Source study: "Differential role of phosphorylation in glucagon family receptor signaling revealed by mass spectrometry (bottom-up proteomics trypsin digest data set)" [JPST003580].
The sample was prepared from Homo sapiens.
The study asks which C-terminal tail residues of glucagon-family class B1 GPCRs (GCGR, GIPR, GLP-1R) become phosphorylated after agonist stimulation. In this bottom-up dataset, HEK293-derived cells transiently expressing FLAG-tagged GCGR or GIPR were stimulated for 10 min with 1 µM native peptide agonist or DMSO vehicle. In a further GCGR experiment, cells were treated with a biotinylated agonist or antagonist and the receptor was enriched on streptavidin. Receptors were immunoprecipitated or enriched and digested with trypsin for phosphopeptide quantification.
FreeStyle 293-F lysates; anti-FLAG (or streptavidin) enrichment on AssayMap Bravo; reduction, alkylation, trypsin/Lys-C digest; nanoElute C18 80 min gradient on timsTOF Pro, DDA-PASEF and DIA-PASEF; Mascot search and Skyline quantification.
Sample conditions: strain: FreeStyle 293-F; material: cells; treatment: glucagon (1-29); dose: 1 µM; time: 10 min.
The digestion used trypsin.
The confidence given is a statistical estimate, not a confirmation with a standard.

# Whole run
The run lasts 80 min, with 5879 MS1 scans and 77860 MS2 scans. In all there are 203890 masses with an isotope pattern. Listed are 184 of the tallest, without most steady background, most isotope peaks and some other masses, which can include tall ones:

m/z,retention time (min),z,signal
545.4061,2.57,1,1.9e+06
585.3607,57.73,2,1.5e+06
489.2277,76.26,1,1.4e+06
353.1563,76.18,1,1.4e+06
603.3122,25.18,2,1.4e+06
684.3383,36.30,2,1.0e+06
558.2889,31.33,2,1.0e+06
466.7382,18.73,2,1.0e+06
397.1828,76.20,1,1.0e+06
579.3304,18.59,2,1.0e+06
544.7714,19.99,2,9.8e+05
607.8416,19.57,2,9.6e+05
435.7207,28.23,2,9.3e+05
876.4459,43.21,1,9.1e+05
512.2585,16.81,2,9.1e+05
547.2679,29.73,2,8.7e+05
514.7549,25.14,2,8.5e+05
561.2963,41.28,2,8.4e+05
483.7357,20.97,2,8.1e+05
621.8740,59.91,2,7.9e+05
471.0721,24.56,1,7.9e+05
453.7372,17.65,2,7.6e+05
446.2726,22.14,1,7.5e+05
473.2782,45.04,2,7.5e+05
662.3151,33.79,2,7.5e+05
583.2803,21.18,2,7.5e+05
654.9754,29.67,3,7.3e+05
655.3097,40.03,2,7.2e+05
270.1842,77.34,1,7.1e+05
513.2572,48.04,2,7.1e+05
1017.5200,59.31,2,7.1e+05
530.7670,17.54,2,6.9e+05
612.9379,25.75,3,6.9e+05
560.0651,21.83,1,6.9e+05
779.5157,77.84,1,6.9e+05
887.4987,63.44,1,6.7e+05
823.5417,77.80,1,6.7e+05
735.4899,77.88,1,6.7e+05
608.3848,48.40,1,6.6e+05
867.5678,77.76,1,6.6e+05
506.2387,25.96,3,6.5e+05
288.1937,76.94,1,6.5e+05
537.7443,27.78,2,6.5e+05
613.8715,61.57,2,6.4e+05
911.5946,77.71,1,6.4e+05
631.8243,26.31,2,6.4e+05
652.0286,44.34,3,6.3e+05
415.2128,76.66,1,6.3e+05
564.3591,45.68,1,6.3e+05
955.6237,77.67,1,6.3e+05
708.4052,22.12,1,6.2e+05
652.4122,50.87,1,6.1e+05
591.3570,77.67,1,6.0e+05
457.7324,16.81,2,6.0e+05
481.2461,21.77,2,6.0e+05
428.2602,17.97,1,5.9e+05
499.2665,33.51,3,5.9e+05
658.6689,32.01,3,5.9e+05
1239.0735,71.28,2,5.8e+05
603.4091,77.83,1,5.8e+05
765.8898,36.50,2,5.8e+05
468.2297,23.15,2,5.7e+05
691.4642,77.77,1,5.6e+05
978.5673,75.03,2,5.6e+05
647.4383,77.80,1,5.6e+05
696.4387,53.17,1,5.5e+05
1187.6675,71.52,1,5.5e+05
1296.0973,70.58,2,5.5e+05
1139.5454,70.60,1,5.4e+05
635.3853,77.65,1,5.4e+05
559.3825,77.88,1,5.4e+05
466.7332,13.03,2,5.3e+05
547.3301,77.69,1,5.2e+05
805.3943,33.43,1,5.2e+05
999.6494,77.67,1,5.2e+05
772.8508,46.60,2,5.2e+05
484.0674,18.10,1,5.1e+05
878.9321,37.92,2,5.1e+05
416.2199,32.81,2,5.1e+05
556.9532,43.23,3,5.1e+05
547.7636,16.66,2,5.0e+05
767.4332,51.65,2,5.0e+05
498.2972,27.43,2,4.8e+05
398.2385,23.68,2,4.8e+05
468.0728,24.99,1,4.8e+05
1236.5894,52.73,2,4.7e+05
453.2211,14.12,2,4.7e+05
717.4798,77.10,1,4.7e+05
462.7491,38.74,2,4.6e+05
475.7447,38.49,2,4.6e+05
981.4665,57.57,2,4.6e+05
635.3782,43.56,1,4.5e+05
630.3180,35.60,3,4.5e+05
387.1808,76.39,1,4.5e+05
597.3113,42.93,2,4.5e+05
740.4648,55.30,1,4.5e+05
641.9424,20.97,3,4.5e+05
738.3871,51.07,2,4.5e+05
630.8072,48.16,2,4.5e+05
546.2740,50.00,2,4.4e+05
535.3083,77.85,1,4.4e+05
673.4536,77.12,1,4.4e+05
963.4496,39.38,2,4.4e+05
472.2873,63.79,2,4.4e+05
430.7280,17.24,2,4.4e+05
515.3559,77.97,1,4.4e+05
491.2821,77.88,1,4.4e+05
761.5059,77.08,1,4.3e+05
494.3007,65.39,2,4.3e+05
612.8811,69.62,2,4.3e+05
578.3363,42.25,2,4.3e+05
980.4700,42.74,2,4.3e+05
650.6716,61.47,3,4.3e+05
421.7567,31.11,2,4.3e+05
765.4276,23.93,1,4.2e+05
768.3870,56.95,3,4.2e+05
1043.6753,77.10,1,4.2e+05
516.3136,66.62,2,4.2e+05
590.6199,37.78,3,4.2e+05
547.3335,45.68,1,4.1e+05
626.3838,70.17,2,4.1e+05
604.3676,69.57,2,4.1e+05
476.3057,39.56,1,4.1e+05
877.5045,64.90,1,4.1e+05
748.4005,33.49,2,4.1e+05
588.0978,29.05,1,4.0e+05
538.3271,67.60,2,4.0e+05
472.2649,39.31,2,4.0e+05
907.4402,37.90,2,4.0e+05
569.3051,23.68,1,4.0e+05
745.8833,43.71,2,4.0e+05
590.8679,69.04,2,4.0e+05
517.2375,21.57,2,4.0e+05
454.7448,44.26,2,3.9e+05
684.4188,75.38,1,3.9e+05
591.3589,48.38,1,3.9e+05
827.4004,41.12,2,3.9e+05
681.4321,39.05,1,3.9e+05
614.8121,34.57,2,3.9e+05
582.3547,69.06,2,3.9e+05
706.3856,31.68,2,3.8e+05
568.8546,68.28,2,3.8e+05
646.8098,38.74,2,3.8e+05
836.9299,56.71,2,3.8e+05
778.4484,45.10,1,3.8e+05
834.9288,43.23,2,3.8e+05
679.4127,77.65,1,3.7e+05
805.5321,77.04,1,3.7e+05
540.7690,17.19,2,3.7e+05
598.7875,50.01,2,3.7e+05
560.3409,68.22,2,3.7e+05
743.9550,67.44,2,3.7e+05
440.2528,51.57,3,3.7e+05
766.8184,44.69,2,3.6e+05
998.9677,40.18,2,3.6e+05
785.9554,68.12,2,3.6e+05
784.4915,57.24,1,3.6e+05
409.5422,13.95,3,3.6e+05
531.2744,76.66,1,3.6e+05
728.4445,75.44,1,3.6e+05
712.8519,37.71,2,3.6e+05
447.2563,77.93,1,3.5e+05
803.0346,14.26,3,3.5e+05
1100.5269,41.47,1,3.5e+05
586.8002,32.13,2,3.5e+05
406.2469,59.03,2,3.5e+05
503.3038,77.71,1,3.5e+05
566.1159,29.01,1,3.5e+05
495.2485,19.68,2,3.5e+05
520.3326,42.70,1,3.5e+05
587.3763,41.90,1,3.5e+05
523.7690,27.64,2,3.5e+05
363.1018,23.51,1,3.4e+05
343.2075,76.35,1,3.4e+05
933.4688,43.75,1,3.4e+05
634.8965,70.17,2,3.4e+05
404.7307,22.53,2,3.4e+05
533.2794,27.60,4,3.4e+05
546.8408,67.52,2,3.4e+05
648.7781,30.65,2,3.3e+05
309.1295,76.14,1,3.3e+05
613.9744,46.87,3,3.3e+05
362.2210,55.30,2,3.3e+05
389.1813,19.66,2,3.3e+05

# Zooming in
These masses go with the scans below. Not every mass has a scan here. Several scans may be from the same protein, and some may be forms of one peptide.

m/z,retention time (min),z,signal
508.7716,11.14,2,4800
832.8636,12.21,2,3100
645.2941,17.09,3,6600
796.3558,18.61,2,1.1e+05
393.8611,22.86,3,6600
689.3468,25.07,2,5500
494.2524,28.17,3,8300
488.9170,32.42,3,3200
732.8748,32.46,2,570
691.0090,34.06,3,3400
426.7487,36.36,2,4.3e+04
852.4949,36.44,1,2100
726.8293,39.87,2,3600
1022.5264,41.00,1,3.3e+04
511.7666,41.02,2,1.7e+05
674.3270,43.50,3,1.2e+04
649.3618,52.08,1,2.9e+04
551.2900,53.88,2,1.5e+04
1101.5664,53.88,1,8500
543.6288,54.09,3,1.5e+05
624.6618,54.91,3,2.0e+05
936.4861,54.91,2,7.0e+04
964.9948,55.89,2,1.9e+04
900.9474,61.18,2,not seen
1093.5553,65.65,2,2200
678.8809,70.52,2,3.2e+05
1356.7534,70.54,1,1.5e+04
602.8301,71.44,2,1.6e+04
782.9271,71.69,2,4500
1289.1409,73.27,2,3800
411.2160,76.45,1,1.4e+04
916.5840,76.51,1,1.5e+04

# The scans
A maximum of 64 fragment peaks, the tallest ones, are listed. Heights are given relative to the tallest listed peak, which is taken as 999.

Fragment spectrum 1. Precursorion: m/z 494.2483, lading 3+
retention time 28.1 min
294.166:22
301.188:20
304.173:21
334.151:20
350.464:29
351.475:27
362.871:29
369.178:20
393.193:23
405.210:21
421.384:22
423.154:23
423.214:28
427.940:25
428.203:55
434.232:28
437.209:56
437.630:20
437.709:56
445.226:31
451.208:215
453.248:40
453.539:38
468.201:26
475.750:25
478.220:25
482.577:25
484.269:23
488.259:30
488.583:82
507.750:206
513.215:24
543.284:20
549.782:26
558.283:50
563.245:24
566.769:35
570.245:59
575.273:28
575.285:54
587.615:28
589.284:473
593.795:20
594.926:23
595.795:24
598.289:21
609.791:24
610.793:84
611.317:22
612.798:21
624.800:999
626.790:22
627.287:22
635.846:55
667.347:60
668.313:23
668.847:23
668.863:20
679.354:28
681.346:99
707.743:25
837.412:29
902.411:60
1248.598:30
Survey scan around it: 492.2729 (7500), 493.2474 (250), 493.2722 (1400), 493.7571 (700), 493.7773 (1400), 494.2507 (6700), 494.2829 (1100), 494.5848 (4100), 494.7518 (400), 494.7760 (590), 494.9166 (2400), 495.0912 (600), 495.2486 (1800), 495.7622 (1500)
Candidate sequences:
1. RHEM(+15.99)PPHIYAIT | 99%
Protein: Myosin-9 (MYH9, P35579)
Peak labels:
| m/z | ion |
|---|---|
| 294.166 | b2 |
| 334.151 | b5++ |
| 423.214 | b3 |
| 451.208 | b7++ |
| 488.583 | precursor-NH3+++ |
| 507.750 | b8++ |
| 570.245 | b4 |
| 589.284 | b9++ |
| 624.800 | b10++ |
| 679.354 | int PPHIYA |
| 681.346 | b11++ |
| 837.412 | b7-CH4SO |
| 1248.598 | b10 |

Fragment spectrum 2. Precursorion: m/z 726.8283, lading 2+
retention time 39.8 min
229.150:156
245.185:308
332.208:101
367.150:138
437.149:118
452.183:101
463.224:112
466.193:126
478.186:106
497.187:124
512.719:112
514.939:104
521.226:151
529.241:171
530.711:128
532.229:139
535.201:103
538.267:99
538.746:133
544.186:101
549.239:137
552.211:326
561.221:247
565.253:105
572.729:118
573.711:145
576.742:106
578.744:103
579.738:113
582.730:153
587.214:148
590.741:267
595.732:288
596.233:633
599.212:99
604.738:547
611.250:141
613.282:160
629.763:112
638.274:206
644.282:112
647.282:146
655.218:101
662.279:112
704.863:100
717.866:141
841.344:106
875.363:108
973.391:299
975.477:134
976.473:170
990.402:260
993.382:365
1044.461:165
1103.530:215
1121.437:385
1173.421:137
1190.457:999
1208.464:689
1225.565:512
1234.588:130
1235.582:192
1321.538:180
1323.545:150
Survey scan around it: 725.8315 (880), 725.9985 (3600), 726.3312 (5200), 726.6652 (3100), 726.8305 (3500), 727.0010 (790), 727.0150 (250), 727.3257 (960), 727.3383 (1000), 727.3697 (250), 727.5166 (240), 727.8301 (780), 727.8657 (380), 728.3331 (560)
Candidate sequences:
1. SMMQDREDQSIL | 99%
Protein: Myosin-9 (MYH9, P35579)
Peak labels:
| m/z | ion |
|---|---|
| 245.185 | y2 |
| 478.186 | b4 |
| 497.187 | b8++ |
| 529.241 | int QDRE |
| 552.211 | b9-H2O++ |
| 561.221 | b9++ |
| 595.732 | b10-H2O++ |
| 596.233 | b10-NH3++ |
| 604.738 | b10++ |
| 975.477 | y8 |
| 993.382 | b8 |
| 1103.530 | y9 |
| 1121.437 | b9 |
| 1190.457 | b10-H2O |
| 1208.464 | b10 |
| 1234.588 | y10 |
| 1235.582 | y10 isotope |
| 1321.538 | b11 |

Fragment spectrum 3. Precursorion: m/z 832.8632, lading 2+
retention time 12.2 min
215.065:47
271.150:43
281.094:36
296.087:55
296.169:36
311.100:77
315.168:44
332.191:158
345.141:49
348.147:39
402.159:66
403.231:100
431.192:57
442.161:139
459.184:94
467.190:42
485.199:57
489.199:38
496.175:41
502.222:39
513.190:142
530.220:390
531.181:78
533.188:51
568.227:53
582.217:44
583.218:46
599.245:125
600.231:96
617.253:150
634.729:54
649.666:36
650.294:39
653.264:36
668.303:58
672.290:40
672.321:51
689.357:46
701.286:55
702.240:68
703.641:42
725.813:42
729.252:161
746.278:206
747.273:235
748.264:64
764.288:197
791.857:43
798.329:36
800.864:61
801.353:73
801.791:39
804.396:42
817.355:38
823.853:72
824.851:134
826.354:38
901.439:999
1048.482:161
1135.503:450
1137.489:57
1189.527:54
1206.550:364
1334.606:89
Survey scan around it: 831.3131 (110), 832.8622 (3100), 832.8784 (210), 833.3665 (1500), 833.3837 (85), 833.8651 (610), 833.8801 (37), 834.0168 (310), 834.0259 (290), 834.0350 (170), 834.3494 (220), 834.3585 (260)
Candidate sequences: no confident match

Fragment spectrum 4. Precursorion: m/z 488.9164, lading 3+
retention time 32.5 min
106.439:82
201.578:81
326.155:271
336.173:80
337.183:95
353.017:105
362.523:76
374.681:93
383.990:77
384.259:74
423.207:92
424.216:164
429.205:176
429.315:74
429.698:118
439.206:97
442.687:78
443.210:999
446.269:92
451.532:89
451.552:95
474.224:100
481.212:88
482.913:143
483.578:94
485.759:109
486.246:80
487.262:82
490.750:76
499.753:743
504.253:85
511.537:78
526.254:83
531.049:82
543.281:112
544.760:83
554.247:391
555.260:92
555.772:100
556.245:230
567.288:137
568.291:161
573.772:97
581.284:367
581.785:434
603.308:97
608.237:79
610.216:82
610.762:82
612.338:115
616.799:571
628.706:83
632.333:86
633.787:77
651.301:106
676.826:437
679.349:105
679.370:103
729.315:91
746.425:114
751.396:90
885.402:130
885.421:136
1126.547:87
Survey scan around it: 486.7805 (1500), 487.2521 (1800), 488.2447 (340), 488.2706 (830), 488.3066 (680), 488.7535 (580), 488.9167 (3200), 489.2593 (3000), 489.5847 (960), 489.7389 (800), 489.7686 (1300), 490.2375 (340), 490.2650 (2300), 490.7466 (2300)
Compared with scan 1, this peptide measures about 16.00 Da lighter. Recurring here: scan 1's b3. Moved by the same mass, divided by the ion's charge: scan 1's b4 to 554.247, b5++ to 326.155, b7++ to 443.210, b8++ to 499.753, b9++ to 581.284.
Candidate sequences:
1. RHEMPPHIYAIT | 99%
Protein: Myosin-9 (MYH9, P35579)
Peak labels:
| m/z | ion |
|---|---|
| 326.155 | b5++ |
| 374.681 | b6++ |
| 423.207 | b3 |
| 443.210 | b7++ |
| 482.913 | precursor-H2O+++ |
| 490.750 | b8-H2O++ |
| 499.753 | b8++ |
| 526.254 | a4 |
| 554.247 | b4 |
| 581.284 | b9++ |
| 581.785 | b9++ isotope |
| 616.799 | b10++ |
| 651.301 | b5 |
| 885.421 | b7 |

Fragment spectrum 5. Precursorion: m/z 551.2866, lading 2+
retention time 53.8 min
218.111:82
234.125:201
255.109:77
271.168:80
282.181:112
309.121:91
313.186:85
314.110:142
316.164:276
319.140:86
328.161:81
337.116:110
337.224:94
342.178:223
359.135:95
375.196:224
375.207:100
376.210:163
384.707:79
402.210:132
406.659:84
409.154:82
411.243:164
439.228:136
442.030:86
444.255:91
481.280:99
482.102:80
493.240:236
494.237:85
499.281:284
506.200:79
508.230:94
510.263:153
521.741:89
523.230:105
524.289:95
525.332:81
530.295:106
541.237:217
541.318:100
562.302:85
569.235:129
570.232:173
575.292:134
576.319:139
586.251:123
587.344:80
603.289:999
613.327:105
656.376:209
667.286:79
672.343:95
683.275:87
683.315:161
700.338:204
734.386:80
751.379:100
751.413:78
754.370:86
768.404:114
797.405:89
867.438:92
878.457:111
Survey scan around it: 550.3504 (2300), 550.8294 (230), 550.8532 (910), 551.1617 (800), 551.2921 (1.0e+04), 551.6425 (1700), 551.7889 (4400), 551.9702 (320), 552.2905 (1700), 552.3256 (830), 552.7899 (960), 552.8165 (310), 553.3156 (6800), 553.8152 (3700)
Candidate sequences:
1. NFINNPLAQA | 98%
Protein: Myosin-9 (MYH9, P35579)
Peak labels:
| m/z | ion |
|---|---|
| 218.111 | y2 |
| 234.125 | a2 |
| 282.181 | int PLA |
| 313.186 | int LAQ |
| 342.178 | int INN |
| 375.207 | b3 |
| 439.228 | int INNP |
| 499.281 | y5 |
| 575.292 | a5 |
| 586.251 | b5-NH3 |
| 603.289 | b5 |
| 613.327 | y6 |
| 672.343 | a6 |
| 683.315 | b6-NH3 |
| 700.338 | b6 |
| 867.438 | b8-NH3 |

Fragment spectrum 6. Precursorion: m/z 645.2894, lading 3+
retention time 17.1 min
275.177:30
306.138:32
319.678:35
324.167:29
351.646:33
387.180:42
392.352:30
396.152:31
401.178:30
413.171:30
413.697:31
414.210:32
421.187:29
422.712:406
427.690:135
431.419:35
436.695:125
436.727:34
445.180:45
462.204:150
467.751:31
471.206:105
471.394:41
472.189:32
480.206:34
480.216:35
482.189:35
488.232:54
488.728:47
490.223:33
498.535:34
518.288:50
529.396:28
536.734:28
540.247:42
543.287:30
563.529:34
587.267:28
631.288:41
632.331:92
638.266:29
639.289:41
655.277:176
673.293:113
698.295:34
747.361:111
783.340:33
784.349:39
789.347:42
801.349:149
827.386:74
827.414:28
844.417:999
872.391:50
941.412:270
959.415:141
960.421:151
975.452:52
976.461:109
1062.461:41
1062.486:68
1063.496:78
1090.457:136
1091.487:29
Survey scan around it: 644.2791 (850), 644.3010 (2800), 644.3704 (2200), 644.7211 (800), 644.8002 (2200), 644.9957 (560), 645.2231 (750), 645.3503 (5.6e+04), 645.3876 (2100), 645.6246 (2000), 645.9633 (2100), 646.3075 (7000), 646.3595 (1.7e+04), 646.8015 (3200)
Candidate sequences:
1. (+57.02)-ERNTDQASMPDNTAAQK | 60%
2. E(+57.02)RNTDQASMPDNTAAQK | 5%
3. anything else | 35%
The fragments leave the site open.
Protein: Myosin-9 (MYH9, P35579) (or a close relative), if the peptide is right
Peak labels under the best match:
| m/z | ion |
|---|---|
| 401.178 | b6++ |
| 422.712 | y8++ |
| 427.690 | b7-H2O++ |
| 436.695 | b7++ |
| 471.206 | b8-H2O++ |
| 480.216 | b8++ |
| 488.232 | y9++ |
| 518.288 | y5 |
| 536.734 | b9-H2O++ |
| 540.247 | b4-H2O |
| 631.288 | y12++ |
| 632.331 | y6 |
| 639.289 | precursor-H2O+++ |
| 655.277 | b5-H2O |
| 673.293 | b5 |
| 747.361 | y7 |
| 783.340 | b6-H2O |
| 801.349 | b6 |
| 827.386 | y8-NH3 |
| 844.417 | y8 |
| 872.391 | b7 |
| 941.412 | b8-H2O |
| 959.415 | b8 |
| 960.421 | b8 isotope |
| 975.452 | y9 |
| 1062.461 | a9 |
| 1062.486 | y10 |
| 1063.496 | y10 isotope |
| 1090.457 | b9 |

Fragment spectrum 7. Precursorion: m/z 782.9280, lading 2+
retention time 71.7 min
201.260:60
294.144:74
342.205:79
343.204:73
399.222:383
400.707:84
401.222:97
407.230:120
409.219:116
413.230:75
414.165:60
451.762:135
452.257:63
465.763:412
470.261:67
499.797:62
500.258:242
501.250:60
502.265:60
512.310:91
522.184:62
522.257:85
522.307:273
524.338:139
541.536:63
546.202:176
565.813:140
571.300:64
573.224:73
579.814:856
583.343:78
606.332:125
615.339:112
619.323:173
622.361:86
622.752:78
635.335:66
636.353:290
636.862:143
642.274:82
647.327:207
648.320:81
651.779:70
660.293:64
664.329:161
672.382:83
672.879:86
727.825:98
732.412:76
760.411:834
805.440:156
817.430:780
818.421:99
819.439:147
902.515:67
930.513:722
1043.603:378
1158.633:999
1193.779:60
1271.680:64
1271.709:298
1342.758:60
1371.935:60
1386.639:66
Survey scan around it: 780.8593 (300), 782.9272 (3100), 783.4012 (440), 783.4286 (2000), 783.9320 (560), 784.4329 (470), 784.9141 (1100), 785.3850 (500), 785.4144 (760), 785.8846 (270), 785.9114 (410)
Candidate sequences:
1. RQGASFIGILDIAGF | 50%
2. RQGASFLGILDIAGF | 50%
The sequence fits with Ile and with Leu.
Protein: Myosin-9 (MYH9, P35579) (or a close relative)
Peak labels under the best match:
| m/z | ion |
|---|---|
| 294.144 | y3 |
| 342.205 | int ILD |
| 399.222 | int GILD |
| 400.707 | b8-NH3++ |
| 407.230 | y4 |
| 409.219 | b8++ |
| 413.230 | b4 |
| 465.763 | b9++ |
| 500.258 | b5 |
| 522.257 | y5 |
| 522.307 | b10++ |
| 571.300 | b11-NH3++ |
| 579.814 | b11++ |
| 635.335 | y6 |
| 636.353 | b12++ |
| 647.327 | b6 |
| 732.412 | a7 |
| 760.411 | b7 |
| 805.440 | y8 |
| 817.430 | b8 |
| 930.513 | b9 |
| 1043.603 | b10 |
| 1158.633 | b11 |
| 1271.709 | b12 |
| 1342.758 | b13 |

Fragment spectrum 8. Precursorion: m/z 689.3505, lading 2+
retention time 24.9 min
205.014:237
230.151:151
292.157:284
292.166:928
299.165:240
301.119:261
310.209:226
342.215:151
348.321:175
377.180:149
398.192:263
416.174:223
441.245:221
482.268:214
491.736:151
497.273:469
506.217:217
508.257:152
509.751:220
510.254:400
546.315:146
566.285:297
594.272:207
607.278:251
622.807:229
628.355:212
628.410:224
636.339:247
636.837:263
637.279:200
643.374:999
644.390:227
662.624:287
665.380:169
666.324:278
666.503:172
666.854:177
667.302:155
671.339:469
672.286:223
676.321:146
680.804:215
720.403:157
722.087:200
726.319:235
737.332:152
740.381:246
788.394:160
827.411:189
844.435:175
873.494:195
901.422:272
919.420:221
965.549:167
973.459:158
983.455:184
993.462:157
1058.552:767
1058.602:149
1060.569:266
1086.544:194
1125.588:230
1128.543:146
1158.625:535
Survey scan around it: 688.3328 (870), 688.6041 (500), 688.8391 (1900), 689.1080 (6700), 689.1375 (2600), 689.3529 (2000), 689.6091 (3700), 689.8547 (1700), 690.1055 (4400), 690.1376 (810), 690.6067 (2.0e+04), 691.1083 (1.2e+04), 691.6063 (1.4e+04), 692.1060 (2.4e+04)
Candidate sequences:
1. (+57.02)-YVGETQPTGQIK | 70%
2. anything else | 30%
Protein: Deoxynucleoside triphosphate triphosphohydrolase SAMHD1 (SAMHD1, Q9Y3Z3), if the peptide is right
Peak labels:
| m/z | ion |
|---|---|
| 292.166 | a2 |
| 377.180 | b3 |
| 416.174 | int GETQ |
| 506.217 | b4 |
| 546.315 | y5 |
| 607.278 | b5 |
| 643.374 | y6 |
| 1058.552 | y10 |

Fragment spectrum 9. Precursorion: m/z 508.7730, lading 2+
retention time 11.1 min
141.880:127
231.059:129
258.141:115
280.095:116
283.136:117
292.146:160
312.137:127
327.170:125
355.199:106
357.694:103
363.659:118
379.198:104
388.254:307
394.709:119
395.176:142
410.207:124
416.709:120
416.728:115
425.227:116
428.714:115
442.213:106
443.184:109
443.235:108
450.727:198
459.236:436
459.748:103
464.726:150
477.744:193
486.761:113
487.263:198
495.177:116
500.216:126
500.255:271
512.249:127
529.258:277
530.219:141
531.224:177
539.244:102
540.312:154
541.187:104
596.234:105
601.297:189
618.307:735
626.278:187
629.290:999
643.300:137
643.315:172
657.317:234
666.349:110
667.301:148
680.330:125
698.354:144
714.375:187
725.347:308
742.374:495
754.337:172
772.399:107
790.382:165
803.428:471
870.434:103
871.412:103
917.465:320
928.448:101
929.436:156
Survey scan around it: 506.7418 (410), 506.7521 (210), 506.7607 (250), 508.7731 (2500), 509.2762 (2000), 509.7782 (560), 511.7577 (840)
Candidate sequences:
1. VNK(+57.02)DDIQK | 55%
2. VNKD(+57.02)DIQK | 10%
3. VNKDD(+57.02)IQK | 10%
4. anything else | 25%
The fragments leave the site open.
Protein: Myosin-9 (MYH9, P35579) (or a close relative), if the peptide is right
Peak labels under the best match:
| m/z | ion |
|---|---|
| 231.059 | int DD |
| 258.141 | y2-NH3 |
| 388.254 | y3 |
| 450.727 | y7-NH3++ |
| 459.236 | y7++ |
| 500.255 | precursor-NH3++ |
| 529.258 | int K(+57.02)DDI |
| 530.219 | int NK(+57.02)DD |
| 601.297 | a5 |
| 618.307 | y5 |
| 629.290 | b5 |
| 714.375 | a6 |
| 725.347 | b6-NH3 |
| 742.374 | b6 |
| 803.428 | y6 |
| 870.434 | b7 |
| 917.465 | y7 |

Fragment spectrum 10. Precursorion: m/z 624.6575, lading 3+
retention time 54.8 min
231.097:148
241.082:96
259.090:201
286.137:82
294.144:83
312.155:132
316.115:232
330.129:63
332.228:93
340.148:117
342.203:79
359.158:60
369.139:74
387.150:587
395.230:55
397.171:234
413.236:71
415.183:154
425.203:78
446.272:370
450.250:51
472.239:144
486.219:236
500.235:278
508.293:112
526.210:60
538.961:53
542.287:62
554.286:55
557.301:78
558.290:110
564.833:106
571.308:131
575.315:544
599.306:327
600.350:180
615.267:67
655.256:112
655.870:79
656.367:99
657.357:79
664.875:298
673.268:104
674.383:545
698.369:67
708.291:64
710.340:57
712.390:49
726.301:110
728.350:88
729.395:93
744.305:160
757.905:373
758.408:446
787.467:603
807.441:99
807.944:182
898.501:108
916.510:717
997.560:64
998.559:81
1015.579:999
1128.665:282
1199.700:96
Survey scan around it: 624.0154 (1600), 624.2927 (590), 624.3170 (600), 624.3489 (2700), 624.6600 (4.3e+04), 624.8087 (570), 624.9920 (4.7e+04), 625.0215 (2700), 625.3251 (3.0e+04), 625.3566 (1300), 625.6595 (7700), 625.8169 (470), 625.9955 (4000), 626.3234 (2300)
Candidate sequences:
1. EEVGEEAIVELVENGKK | 99%
Protein: Myosin-9 (MYH9, P35579)
Peak labels:
| m/z | ion |
|---|---|
| 231.097 | a2 |
| 241.082 | b2-H2O |
| 259.090 | b2 |
| 316.115 | int GEE |
| 330.129 | int EEA |
| 332.228 | y3 |
| 340.148 | b3-H2O |
| 342.203 | int IVE |
| 387.150 | int GEEA |
| 397.171 | b4-H2O |
| 413.236 | int EAIV |
| 415.183 | b4 |
| 446.272 | y4 |
| 450.250 | y8-NH3++ |
| 508.293 | y9++ |
| 526.210 | b5-H2O |
| 557.301 | y5-H2O |
| 558.290 | y5-NH3 |
| 564.833 | y10++ |
| 575.315 | y5 |
| 600.350 | y11++ |
| 655.256 | b6-H2O |
| 655.870 | y12-H2O++ |
| 656.367 | y6-H2O |
| 657.357 | y6-NH3 |
| 664.875 | y12++ |
| 673.268 | b6 |
| 674.383 | y6 |
| 726.301 | b7-H2O |
| 729.395 | y13++ |
| 744.305 | b7 |
| 757.905 | y14++ |
| 758.408 | y14++ isotope |
| 787.467 | y7 |
| 807.441 | y15++ |
| 807.944 | y15++ isotope |
| 898.501 | y8-H2O |
| 916.510 | y8 |
| 997.560 | y9-H2O |
| 998.559 | y9-NH3 |
| 1015.579 | y9 |
| 1128.665 | y10 |
| 1199.700 | y11 |

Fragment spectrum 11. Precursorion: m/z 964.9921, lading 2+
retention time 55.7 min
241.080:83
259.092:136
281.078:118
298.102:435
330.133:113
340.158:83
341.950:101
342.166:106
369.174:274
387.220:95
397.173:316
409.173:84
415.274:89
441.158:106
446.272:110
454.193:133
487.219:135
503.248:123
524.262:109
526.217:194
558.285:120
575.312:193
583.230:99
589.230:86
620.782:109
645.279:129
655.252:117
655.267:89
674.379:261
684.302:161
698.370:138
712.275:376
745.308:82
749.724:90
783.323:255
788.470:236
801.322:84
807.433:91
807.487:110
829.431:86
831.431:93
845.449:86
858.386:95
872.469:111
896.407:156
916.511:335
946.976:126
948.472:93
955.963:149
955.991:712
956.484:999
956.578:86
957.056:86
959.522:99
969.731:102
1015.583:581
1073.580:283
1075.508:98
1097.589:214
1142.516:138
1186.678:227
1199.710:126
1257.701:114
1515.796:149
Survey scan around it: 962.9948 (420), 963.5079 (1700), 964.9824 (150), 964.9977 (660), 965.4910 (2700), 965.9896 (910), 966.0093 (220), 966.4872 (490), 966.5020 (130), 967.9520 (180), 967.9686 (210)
Candidate sequences:
1. EE(+57.02)VGEEAIVELVENGKK | 30%
2. E(+57.02)EVGEEAIVELVENGKK | 25%
3. EEVGEE(+57.02)AIVELVENGKK | 5%
4. EEVGE(+57.02)EAIVELVENGKK | 5%
5. anything else | 35%
The fragments leave the site open.
Protein: Myosin-9 (MYH9, P35579), if the peptide is right
Peak labels under the best match:
| m/z | ion |
|---|---|
| 241.080 | int EE-H2O |
| 259.092 | int EE |
| 298.102 | b2-H2O |
| 397.173 | b3-H2O |
| 446.272 | y4 |
| 454.193 | b4-H2O |
| 558.285 | y5-NH3 |
| 575.312 | y5 |
| 583.230 | b5-H2O |
| 674.379 | y6 |
| 712.275 | b6-H2O |
| 783.323 | b7-H2O |
| 801.322 | b7 |
| 807.433 | y15++ |
| 896.407 | b8-H2O |
| 916.511 | y8 |
| 955.991 | precursor-H2O++ |
| 956.484 | precursor-NH3++ |
| 1015.583 | y9 |
| 1142.516 | b10 |
| 1199.710 | y11 |

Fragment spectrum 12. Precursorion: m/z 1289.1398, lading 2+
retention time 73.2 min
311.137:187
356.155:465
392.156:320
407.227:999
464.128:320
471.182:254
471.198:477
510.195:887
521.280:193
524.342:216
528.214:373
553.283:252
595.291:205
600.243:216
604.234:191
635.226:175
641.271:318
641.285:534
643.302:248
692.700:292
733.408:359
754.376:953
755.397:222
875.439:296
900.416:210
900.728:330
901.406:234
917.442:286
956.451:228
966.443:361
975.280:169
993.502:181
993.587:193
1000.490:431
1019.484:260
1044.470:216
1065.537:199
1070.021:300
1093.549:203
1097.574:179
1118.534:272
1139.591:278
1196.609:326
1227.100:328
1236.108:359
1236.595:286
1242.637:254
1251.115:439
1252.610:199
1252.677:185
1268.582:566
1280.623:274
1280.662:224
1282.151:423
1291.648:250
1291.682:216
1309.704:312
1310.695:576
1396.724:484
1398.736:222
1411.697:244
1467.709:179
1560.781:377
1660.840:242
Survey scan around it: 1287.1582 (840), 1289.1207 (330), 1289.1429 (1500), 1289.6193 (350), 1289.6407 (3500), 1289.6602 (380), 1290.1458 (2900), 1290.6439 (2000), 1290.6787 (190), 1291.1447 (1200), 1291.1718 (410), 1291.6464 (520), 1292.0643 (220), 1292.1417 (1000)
Candidate sequences:
1. (+57.02)-YYSGLIYTYSGLFC(+57.02)VVINPYK | 75%
2. anything else | 25%
Protein: Myosin-9 (MYH9, P35579) (or a close relative), if the peptide is right
Peak labels:
| m/z | ion |
|---|---|
| 356.155 | a2 |
| 407.227 | y3 |
| 471.182 | b3 |
| 510.195 | b4-H2O |
| 521.280 | y4 |
| 528.214 | b4 |
| 641.285 | b5 |
| 754.376 | b6 |
| 917.442 | b7 |
| 1000.490 | b8-H2O |
| 1097.574 | y19++ |
| 1139.591 | y9 |
| 1252.677 | y10 |
| 1268.582 | b10 |
| 1280.623 | precursor-NH3++ |
| 1309.704 | y11 |
| 1396.724 | y12 |
| 1660.840 | y14 |

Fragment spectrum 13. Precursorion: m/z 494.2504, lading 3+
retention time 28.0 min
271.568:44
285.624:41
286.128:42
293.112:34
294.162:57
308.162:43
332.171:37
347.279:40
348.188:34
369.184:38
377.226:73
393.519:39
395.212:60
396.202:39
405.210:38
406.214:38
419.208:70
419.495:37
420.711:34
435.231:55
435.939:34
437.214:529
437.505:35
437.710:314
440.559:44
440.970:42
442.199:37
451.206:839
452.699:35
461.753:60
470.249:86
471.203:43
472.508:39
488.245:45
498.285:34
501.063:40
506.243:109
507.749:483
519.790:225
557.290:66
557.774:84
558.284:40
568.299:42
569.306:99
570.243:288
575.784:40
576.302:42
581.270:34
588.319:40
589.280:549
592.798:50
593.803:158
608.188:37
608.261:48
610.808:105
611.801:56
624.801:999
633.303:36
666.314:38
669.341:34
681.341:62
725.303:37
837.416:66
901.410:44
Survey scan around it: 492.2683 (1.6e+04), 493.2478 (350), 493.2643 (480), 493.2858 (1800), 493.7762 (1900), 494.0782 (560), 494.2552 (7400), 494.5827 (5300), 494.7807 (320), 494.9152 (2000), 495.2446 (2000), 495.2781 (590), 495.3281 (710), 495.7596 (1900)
Same precursor as scan 1 and at about the same time. The peaks in common include scan 1's b2, b4, b7++, b8++, b9++, b10++ and b11++.
Candidate sequences:
1. RHEM(+15.99)PPHIYAIT | 99%
Protein: Myosin-9 (MYH9, P35579)
Peak labels:
| m/z | ion |
|---|---|
| 285.624 | b4++ |
| 294.162 | b2 |
| 332.171 | int PPH |
| 348.188 | int IYA |
| 395.212 | a3 |
| 442.199 | b7-H2O++ |
| 451.206 | b7++ |
| 488.245 | precursor-H2O+++ |
| 506.243 | b4-CH4SO |
| 507.749 | b8++ |
| 570.243 | b4 |
| 589.280 | b9++ |
| 624.801 | b10++ |
| 681.341 | b11++ |
| 901.410 | b7 |

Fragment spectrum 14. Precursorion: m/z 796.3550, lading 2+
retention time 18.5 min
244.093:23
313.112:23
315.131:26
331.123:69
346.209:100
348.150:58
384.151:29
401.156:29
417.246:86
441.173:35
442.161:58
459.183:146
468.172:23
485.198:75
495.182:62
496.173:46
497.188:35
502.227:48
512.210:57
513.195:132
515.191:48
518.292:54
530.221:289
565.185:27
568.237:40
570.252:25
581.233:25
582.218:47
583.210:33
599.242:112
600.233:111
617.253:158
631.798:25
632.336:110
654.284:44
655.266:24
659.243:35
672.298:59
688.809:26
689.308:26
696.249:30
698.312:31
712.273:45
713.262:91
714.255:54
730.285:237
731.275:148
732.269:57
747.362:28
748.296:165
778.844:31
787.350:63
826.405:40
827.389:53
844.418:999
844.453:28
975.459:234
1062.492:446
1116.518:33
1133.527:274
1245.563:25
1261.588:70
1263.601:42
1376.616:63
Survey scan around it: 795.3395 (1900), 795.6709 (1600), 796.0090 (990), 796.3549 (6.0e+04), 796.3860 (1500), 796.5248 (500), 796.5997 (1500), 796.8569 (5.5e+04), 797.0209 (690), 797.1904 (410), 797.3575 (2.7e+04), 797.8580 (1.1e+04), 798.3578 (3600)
Candidate sequences:
1. NTDQASMPDNTAAQK | 99%
Protein: Myosin-9 (MYH9, P35579) (or a close relative)
Peak labels:
| m/z | ion |
|---|---|
| 244.093 | int DQ |
| 313.112 | b3-H2O |
| 315.131 | int DQA |
| 331.123 | b3 |
| 346.209 | y3 |
| 417.246 | y4 |
| 441.173 | b4-H2O |
| 442.161 | b4-NH3 |
| 459.183 | b4 |
| 502.227 | a5 |
| 512.210 | b5-H2O |
| 513.195 | b5-NH3 |
| 518.292 | y5 |
| 530.221 | b5 |
| 570.252 | int PDNTAA |
| 599.242 | b6-H2O |
| 600.233 | b6-NH3 |
| 617.253 | b6 |
| 632.336 | y6 |
| 688.809 | y13++ |
| 689.308 | y13++ isotope |
| 730.285 | b7-H2O |
| 731.275 | b7-NH3 |
| 747.362 | y7 |
| 748.296 | b7 |
| 787.350 | precursor-H2O++ |
| 826.405 | y8-H2O |
| 827.389 | y8-NH3 |
| 844.418 | y8 |
| 975.459 | y9 |
| 1062.492 | y10 |
| 1133.527 | y11 |
| 1261.588 | y12 |
| 1376.616 | y13 |

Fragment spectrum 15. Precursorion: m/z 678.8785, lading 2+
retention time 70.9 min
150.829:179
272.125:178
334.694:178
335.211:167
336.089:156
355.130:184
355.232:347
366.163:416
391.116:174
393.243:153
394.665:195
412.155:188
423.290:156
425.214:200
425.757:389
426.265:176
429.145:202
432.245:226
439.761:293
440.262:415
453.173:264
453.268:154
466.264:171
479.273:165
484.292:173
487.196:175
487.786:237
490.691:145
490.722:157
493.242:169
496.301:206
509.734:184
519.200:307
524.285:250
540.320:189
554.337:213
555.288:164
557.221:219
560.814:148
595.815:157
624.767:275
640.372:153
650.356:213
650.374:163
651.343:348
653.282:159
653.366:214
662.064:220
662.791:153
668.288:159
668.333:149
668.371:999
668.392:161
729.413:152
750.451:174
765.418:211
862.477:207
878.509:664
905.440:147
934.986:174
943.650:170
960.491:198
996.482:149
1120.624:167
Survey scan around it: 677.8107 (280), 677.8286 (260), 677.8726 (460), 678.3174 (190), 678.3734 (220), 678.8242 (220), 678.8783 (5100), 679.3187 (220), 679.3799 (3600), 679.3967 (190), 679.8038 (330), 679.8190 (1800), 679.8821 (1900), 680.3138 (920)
Candidate sequences:
1. QLLQANPILEAF | 95%
2. QIIQANPLLEAF | 5%
The sequence fits with Ile and with Leu.
Protein: Myosin-9 (MYH9, P35579) (or a close relative)
Peak labels under the best match:
| m/z | ion |
|---|---|
| 355.232 | b3 |
| 366.163 | y3 |
| 453.268 | int PILE |
| 466.264 | b4-NH3 |
| 554.337 | b5 |
| 640.372 | a6 |
| 650.356 | b6-H2O |
| 651.343 | b6-NH3 |
| 668.371 | b6 |
| 765.418 | b7 |
| 878.509 | b8 |
| 1120.624 | b10 |

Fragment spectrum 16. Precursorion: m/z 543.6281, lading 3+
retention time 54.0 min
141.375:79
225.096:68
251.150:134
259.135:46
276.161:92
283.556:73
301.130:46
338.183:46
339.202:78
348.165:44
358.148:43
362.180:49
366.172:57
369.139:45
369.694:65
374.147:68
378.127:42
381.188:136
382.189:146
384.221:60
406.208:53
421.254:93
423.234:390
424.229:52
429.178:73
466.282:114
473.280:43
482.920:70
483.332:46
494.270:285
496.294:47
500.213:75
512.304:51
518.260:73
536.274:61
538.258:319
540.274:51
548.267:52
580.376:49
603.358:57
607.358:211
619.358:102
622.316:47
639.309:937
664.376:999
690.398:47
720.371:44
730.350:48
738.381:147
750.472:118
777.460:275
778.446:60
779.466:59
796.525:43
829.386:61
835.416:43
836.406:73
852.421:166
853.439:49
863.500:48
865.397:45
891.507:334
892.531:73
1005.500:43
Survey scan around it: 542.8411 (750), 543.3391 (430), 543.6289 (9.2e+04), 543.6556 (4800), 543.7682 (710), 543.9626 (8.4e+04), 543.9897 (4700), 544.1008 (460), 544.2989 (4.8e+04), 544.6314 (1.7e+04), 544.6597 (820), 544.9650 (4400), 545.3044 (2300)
Candidate sequences:
1. (+57.02)-VSHLLGINVTDFTR | 45%
2. VSH(+57.02)LLGINVTDFTR | 25%
3. anything else | 30%
The fragments leave the site open.
Protein: Myosin-9 (MYH9, P35579), if the peptide is right
Peak labels under the best match:
| m/z | ion |
|---|---|
| 225.096 | int SH |
| 251.150 | int HL |
| 259.135 | y2-NH3 |
| 338.183 | int SHL |
| 369.694 | y6++ |
| 381.188 | b3 |
| 384.221 | int GINV |
| 406.208 | y3-NH3 |
| 421.254 | int HLLG |
| 423.234 | y3 |
| 494.270 | b4 |
| 538.258 | y4 |
| 607.358 | b5 |
| 639.309 | y5 |
| 664.376 | b6 |
| 720.371 | y6-H2O |
| 738.381 | y6 |
| 777.460 | b7 |
| 852.421 | y7 |
| 891.507 | b8 |
| 1005.500 | y9-NH3 |

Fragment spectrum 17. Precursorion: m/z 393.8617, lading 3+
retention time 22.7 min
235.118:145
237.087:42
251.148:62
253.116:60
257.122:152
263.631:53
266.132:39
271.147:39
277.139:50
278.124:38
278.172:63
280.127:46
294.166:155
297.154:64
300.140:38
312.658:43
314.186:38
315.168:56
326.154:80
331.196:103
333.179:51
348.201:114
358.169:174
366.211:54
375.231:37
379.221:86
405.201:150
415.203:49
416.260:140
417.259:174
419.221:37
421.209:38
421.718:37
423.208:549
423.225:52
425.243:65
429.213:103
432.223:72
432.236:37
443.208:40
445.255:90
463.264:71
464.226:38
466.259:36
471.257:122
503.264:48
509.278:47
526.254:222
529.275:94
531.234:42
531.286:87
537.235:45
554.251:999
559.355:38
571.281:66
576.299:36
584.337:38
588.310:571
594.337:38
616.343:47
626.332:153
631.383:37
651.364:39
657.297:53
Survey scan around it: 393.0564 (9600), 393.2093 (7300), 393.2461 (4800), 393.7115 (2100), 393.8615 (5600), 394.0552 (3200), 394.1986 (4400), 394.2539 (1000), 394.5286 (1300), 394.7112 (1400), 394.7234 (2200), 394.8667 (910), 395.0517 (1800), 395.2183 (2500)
Compared with scan 4, this peptide measures about 285.16 Da lighter. Shared peaks include that scan's b3, b4, b5++ and b7++.
Candidate sequences:
1. RHEMPPHIY | 99%
Protein: Myosin-9 (MYH9, P35579) (or a close relative)
Peak labels:
| m/z | ion |
|---|---|
| 277.139 | b2-NH3 |
| 294.166 | b2 |
| 326.154 | b5++ |
| 348.201 | int PHI |
| 405.201 | b3-H2O |
| 423.208 | b3 |
| 432.223 | y3 |
| 443.208 | b7++ |
| 445.255 | int PPHI |
| 526.254 | a4 |
| 529.275 | y4 |
| 554.251 | b4 |
| 626.332 | y5 |

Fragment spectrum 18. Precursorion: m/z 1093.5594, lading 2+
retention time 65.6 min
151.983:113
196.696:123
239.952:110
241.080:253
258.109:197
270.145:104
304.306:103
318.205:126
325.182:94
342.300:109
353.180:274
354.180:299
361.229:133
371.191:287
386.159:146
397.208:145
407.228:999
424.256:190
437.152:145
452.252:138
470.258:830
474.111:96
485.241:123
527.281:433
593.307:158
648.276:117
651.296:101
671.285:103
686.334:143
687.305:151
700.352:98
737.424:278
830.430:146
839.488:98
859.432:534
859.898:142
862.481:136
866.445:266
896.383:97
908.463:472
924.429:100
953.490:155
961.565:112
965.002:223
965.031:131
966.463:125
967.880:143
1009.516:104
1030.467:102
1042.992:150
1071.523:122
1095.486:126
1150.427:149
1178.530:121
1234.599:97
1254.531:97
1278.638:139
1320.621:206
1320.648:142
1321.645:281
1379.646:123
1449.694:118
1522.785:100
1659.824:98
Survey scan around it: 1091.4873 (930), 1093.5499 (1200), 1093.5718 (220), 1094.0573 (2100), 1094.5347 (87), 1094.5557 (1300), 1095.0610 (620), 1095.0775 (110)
Candidate sequences:
1. EQIVGPLESPVEDSLWPYK | 99%
Protein: Deoxynucleoside triphosphate triphosphohydrolase SAMHD1 (SAMHD1, Q9Y3Z3)
Peak labels:
| m/z | ion |
|---|---|
| 241.080 | b2-NH3 |
| 258.109 | b2 |
| 353.180 | b3-H2O |
| 371.191 | b3 |
| 397.208 | int GPLE |
| 407.228 | y3 |
| 452.252 | b4-H2O |
| 470.258 | b4 |
| 527.281 | b5 |
| 593.307 | y4 |
| 737.424 | b7 |
| 830.430 | y14++ |
| 866.445 | b8 |
| 908.463 | y7 |
| 953.490 | b9 |
| 965.002 | y17++ |
| 1278.638 | b12 |
| 1320.648 | y11 |
| 1449.694 | y12 |
| 1659.824 | y14 |

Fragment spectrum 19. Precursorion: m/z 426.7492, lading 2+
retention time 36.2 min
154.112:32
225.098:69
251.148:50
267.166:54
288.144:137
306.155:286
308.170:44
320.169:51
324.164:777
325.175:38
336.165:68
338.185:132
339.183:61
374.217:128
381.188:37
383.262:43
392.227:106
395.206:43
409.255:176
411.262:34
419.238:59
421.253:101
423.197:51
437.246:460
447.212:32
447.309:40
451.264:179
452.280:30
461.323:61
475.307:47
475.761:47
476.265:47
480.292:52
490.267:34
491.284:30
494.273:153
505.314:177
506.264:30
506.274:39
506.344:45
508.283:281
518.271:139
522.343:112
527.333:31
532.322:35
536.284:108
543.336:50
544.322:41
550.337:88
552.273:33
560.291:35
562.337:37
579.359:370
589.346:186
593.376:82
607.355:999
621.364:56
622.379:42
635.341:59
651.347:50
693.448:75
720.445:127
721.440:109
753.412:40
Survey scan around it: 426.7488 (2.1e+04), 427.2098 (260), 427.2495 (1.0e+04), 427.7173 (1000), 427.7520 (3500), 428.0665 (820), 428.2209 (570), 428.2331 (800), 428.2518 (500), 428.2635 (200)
Candidate sequences:
1. VSHLLGIN | 99%
Protein: Myosin-9 (MYH9, P35579)
Peak labels:
| m/z | ion |
|---|---|
| 225.098 | int SH |
| 251.148 | int HL |
| 306.155 | b3-H2O |
| 324.164 | b3 |
| 409.255 | a4 |
| 419.238 | b4-H2O |
| 421.253 | int HLLG |
| 437.246 | b4 |
| 451.264 | int SHLL |
| 532.322 | b5-H2O |
| 550.337 | b5 |
| 579.359 | a6 |
| 589.346 | b6-H2O |
| 607.355 | b6 |
| 720.445 | b7 |
| 753.412 | y7 |

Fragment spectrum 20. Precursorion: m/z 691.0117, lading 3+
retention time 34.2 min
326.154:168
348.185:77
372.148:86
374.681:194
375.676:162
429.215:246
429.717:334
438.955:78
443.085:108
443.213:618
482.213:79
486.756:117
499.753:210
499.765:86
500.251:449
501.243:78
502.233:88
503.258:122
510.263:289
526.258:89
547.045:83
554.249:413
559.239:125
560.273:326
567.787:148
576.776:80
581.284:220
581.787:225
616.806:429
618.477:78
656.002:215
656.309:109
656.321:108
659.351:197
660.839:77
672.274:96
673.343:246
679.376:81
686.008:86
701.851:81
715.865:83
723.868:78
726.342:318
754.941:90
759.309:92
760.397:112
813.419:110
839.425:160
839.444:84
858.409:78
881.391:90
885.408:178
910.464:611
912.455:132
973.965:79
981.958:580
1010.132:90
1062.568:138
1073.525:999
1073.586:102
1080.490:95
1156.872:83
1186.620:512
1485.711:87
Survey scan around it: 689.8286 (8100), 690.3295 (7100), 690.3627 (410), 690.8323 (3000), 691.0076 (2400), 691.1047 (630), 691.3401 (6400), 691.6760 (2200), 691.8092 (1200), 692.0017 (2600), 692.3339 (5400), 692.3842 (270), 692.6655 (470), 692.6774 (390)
Relative to scan 4, the neutral mass is about 606.29 Da heavier. The peaks in common include scan 4's b4, b5++, b6++, b7, b7++, b8++, b9++ and b10++.
Candidate sequences:
1. RHEMPPHIYAITDTAYR | 99%
Protein: Myosin-9 (MYH9, P35579)
Peak labels:
| m/z | ion |
|---|---|
| 326.154 | b5++ |
| 374.681 | b6++ |
| 443.213 | b7++ |
| 499.753 | b8++ |
| 510.263 | y4 |
| 526.258 | a4 |
| 554.249 | b4 |
| 581.284 | b9++ |
| 581.787 | b9++ isotope |
| 616.806 | b10++ |
| 673.343 | b11++ |
| 701.851 | y12-H2O++ |
| 723.868 | b12++ |
| 726.342 | y6 |
| 839.425 | y7 |
| 858.409 | b15-H2O++ |
| 885.408 | b7 |
| 910.464 | y8 |
| 1073.525 | y9 |
| 1186.620 | y10 |

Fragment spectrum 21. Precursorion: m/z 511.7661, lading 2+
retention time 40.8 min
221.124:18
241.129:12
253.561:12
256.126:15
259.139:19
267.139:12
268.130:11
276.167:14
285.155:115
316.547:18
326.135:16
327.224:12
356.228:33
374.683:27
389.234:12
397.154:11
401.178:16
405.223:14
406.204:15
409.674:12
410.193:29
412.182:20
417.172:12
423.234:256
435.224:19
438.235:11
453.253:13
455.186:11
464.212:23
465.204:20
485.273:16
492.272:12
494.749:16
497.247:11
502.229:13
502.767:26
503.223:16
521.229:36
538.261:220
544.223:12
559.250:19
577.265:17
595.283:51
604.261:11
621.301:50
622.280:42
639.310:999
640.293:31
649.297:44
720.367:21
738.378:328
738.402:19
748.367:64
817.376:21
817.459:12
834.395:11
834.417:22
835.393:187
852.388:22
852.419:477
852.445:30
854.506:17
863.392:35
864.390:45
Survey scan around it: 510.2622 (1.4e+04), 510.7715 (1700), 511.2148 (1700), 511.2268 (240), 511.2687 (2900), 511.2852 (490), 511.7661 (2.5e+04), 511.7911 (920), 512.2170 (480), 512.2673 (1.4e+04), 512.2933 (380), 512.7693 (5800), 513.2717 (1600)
Candidate sequences:
1. GINVTDFTR | 99%
Protein: Myosin-9 (MYH9, P35579) (or a close relative)
Peak labels:
| m/z | ion |
|---|---|
| 259.139 | y2-NH3 |
| 268.130 | b3-NH3 |
| 276.167 | y2 |
| 285.155 | b3 |
| 405.223 | y3-H2O |
| 406.204 | y3-NH3 |
| 423.234 | y3 |
| 485.273 | b5 |
| 521.229 | y4-NH3 |
| 538.261 | y4 |
| 621.301 | y5-H2O |
| 622.280 | y5-NH3 |
| 639.310 | y5 |
| 720.367 | y6-H2O |
| 738.378 | y6 |
| 834.417 | y7-H2O |
| 835.393 | y7-NH3 |
| 852.419 | y7 |

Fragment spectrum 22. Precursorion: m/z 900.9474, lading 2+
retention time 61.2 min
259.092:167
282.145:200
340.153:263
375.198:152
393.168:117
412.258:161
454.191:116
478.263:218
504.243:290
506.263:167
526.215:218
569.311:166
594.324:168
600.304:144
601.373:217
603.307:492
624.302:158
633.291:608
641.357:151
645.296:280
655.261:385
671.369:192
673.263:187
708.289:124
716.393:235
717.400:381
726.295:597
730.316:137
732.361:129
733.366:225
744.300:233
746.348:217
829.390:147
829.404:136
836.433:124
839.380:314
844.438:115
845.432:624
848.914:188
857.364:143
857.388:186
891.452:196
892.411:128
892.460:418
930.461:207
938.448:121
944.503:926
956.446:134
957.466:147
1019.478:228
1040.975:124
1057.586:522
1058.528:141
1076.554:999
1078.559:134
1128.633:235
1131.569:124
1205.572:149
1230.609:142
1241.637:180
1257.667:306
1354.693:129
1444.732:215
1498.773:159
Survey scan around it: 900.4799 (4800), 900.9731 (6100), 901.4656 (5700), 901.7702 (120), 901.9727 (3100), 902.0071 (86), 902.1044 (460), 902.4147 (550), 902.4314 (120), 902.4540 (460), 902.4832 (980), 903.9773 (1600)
Candidate sequences:
1. EEVGEEAIVELVE(+57.02)NGK | 30%
2. EEVGEEAIVELVENGK(+57.02) | 20%
3. anything else | 50%
The fragments leave the site open.
Protein: Myosin-9 (MYH9, P35579), if the peptide is right
Peak labels under the best match:
| m/z | ion |
|---|---|
| 259.092 | b2 |
| 340.153 | b3-H2O |
| 504.243 | y4 |
| 526.215 | b5-H2O |
| 603.307 | y5 |
| 655.261 | b6-H2O |
| 673.263 | b6 |
| 716.393 | y6 |
| 726.295 | b7-H2O |
| 744.300 | b7 |
| 829.390 | a8 |
| 836.433 | y15++ |
| 839.380 | b8-H2O |
| 845.432 | y7 |
| 857.388 | b8 |
| 938.448 | b9-H2O |
| 944.503 | y8 |
| 956.446 | b9 |
| 1057.586 | y9 |
| 1128.633 | y10 |
| 1257.667 | y11 |

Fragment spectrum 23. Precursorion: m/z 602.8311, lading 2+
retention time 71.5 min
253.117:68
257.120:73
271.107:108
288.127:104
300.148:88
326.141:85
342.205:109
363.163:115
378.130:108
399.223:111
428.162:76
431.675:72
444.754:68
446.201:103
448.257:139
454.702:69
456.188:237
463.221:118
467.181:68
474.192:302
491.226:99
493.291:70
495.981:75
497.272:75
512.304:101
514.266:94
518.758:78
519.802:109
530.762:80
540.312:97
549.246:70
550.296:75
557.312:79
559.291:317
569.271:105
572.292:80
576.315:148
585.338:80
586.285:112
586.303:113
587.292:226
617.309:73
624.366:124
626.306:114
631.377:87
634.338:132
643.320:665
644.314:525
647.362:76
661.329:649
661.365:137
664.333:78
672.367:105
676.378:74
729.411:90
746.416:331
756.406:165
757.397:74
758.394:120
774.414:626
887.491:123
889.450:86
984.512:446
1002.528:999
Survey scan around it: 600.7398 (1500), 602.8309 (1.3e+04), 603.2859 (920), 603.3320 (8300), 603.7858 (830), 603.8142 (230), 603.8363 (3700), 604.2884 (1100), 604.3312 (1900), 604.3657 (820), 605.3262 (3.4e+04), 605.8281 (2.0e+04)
Candidate sequences:
1. QGASFLGILDIA | 50%
2. QGASFIGILDIA | 50%
The sequence fits with Ile and with Leu.
Protein: Myosin-9 (MYH9, P35579) (or a close relative)
Peak labels under the best match:
| m/z | ion |
|---|---|
| 257.120 | b3 |
| 326.141 | b4-H2O |
| 399.223 | int GILD |
| 474.192 | b5-NH3 |
| 491.226 | b5 |
| 586.303 | b6-H2O |
| 587.292 | b6-NH3 |
| 643.320 | b7-H2O |
| 644.314 | b7-NH3 |
| 661.329 | b7 |
| 746.416 | a8 |
| 756.406 | b8-H2O |
| 757.397 | b8-NH3 |
| 774.414 | b8 |
| 887.491 | b9 |
| 984.512 | b10-H2O |
| 1002.528 | b10 |

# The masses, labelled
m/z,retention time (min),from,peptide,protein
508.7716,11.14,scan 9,VNK(+57.02)DDIQK (uncertain),"MYH9 (or a close relative), if the peptide is right"
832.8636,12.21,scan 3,no label,-
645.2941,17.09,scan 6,(+57.02)-ERNTDQASMPDNTAAQK (uncertain),"MYH9 (or a close relative), if the peptide is right"
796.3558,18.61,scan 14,NTDQASMPDNTAAQK,MYH9 (or a close relative)
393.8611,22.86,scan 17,RHEMPPHIY,MYH9 (or a close relative)
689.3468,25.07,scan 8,(+57.02)-YVGETQPTGQIK (uncertain),"SAMHD1, if the peptide is right"
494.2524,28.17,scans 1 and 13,RHEM(+15.99)PPHIYAIT,MYH9
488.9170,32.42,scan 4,RHEMPPHIYAIT,MYH9
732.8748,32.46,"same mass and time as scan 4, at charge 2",RHEMPPHIYAIT,MYH9
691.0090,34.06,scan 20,RHEMPPHIYAITDTAYR,MYH9
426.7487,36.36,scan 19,VSHLLGIN,MYH9
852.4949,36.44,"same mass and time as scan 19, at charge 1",VSHLLGIN,MYH9
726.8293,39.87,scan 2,SMMQDREDQSIL,MYH9
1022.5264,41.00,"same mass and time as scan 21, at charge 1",GINVTDFTR,MYH9 (or a close relative)
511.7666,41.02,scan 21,GINVTDFTR,MYH9 (or a close relative)
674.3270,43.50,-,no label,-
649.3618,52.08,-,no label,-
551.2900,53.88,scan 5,NFINNPLAQA,MYH9
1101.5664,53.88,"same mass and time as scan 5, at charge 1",NFINNPLAQA,MYH9
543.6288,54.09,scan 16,(+57.02)-VSHLLGINVTDFTR (only a guess),"MYH9, if the peptide is right"
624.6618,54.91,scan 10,EEVGEEAIVELVENGKK,MYH9
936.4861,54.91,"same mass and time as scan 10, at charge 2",EEVGEEAIVELVENGKK,MYH9
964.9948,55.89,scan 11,EE(+57.02)VGEEAIVELVENGKK (only a guess),"MYH9, if the peptide is right"
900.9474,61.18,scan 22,EEVGEEAIVELVE(+57.02)NGK (only a guess),"MYH9, if the peptide is right"
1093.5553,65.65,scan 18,EQIVGPLESPVEDSLWPYK,SAMHD1
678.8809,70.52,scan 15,QLLQANPILEAF,MYH9 (or a close relative)
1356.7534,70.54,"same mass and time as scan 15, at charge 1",QLLQANPILEAF,MYH9 (or a close relative)
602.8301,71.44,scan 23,QGASFLGILDIA (I or L uncertain),MYH9 (or a close relative)
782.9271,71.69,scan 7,RQGASFIGILDIAGF (I or L uncertain),MYH9 (or a close relative)
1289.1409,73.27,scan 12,(+57.02)-YYSGLIYTYSGLFC(+57.02)VVINPYK (uncertain),"MYH9 (or a close relative), if the peptide is right"
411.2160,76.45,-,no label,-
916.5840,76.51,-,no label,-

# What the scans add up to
- Scans 1, 2, 4, 5, 7, 10, 13, 14, 15, 17, 19, 20, 21 and 23: 12 peptides of Myosin-9 (MYH9, P35579). These scans cover residues 15-24, 48-64, 143-171, 210-221, 359-387 and 442-456 of its 1960 residues. 6 of the peptides could also come from a close relative. Scans 6, 9, 11, 12, 16 and 22 may belong here too.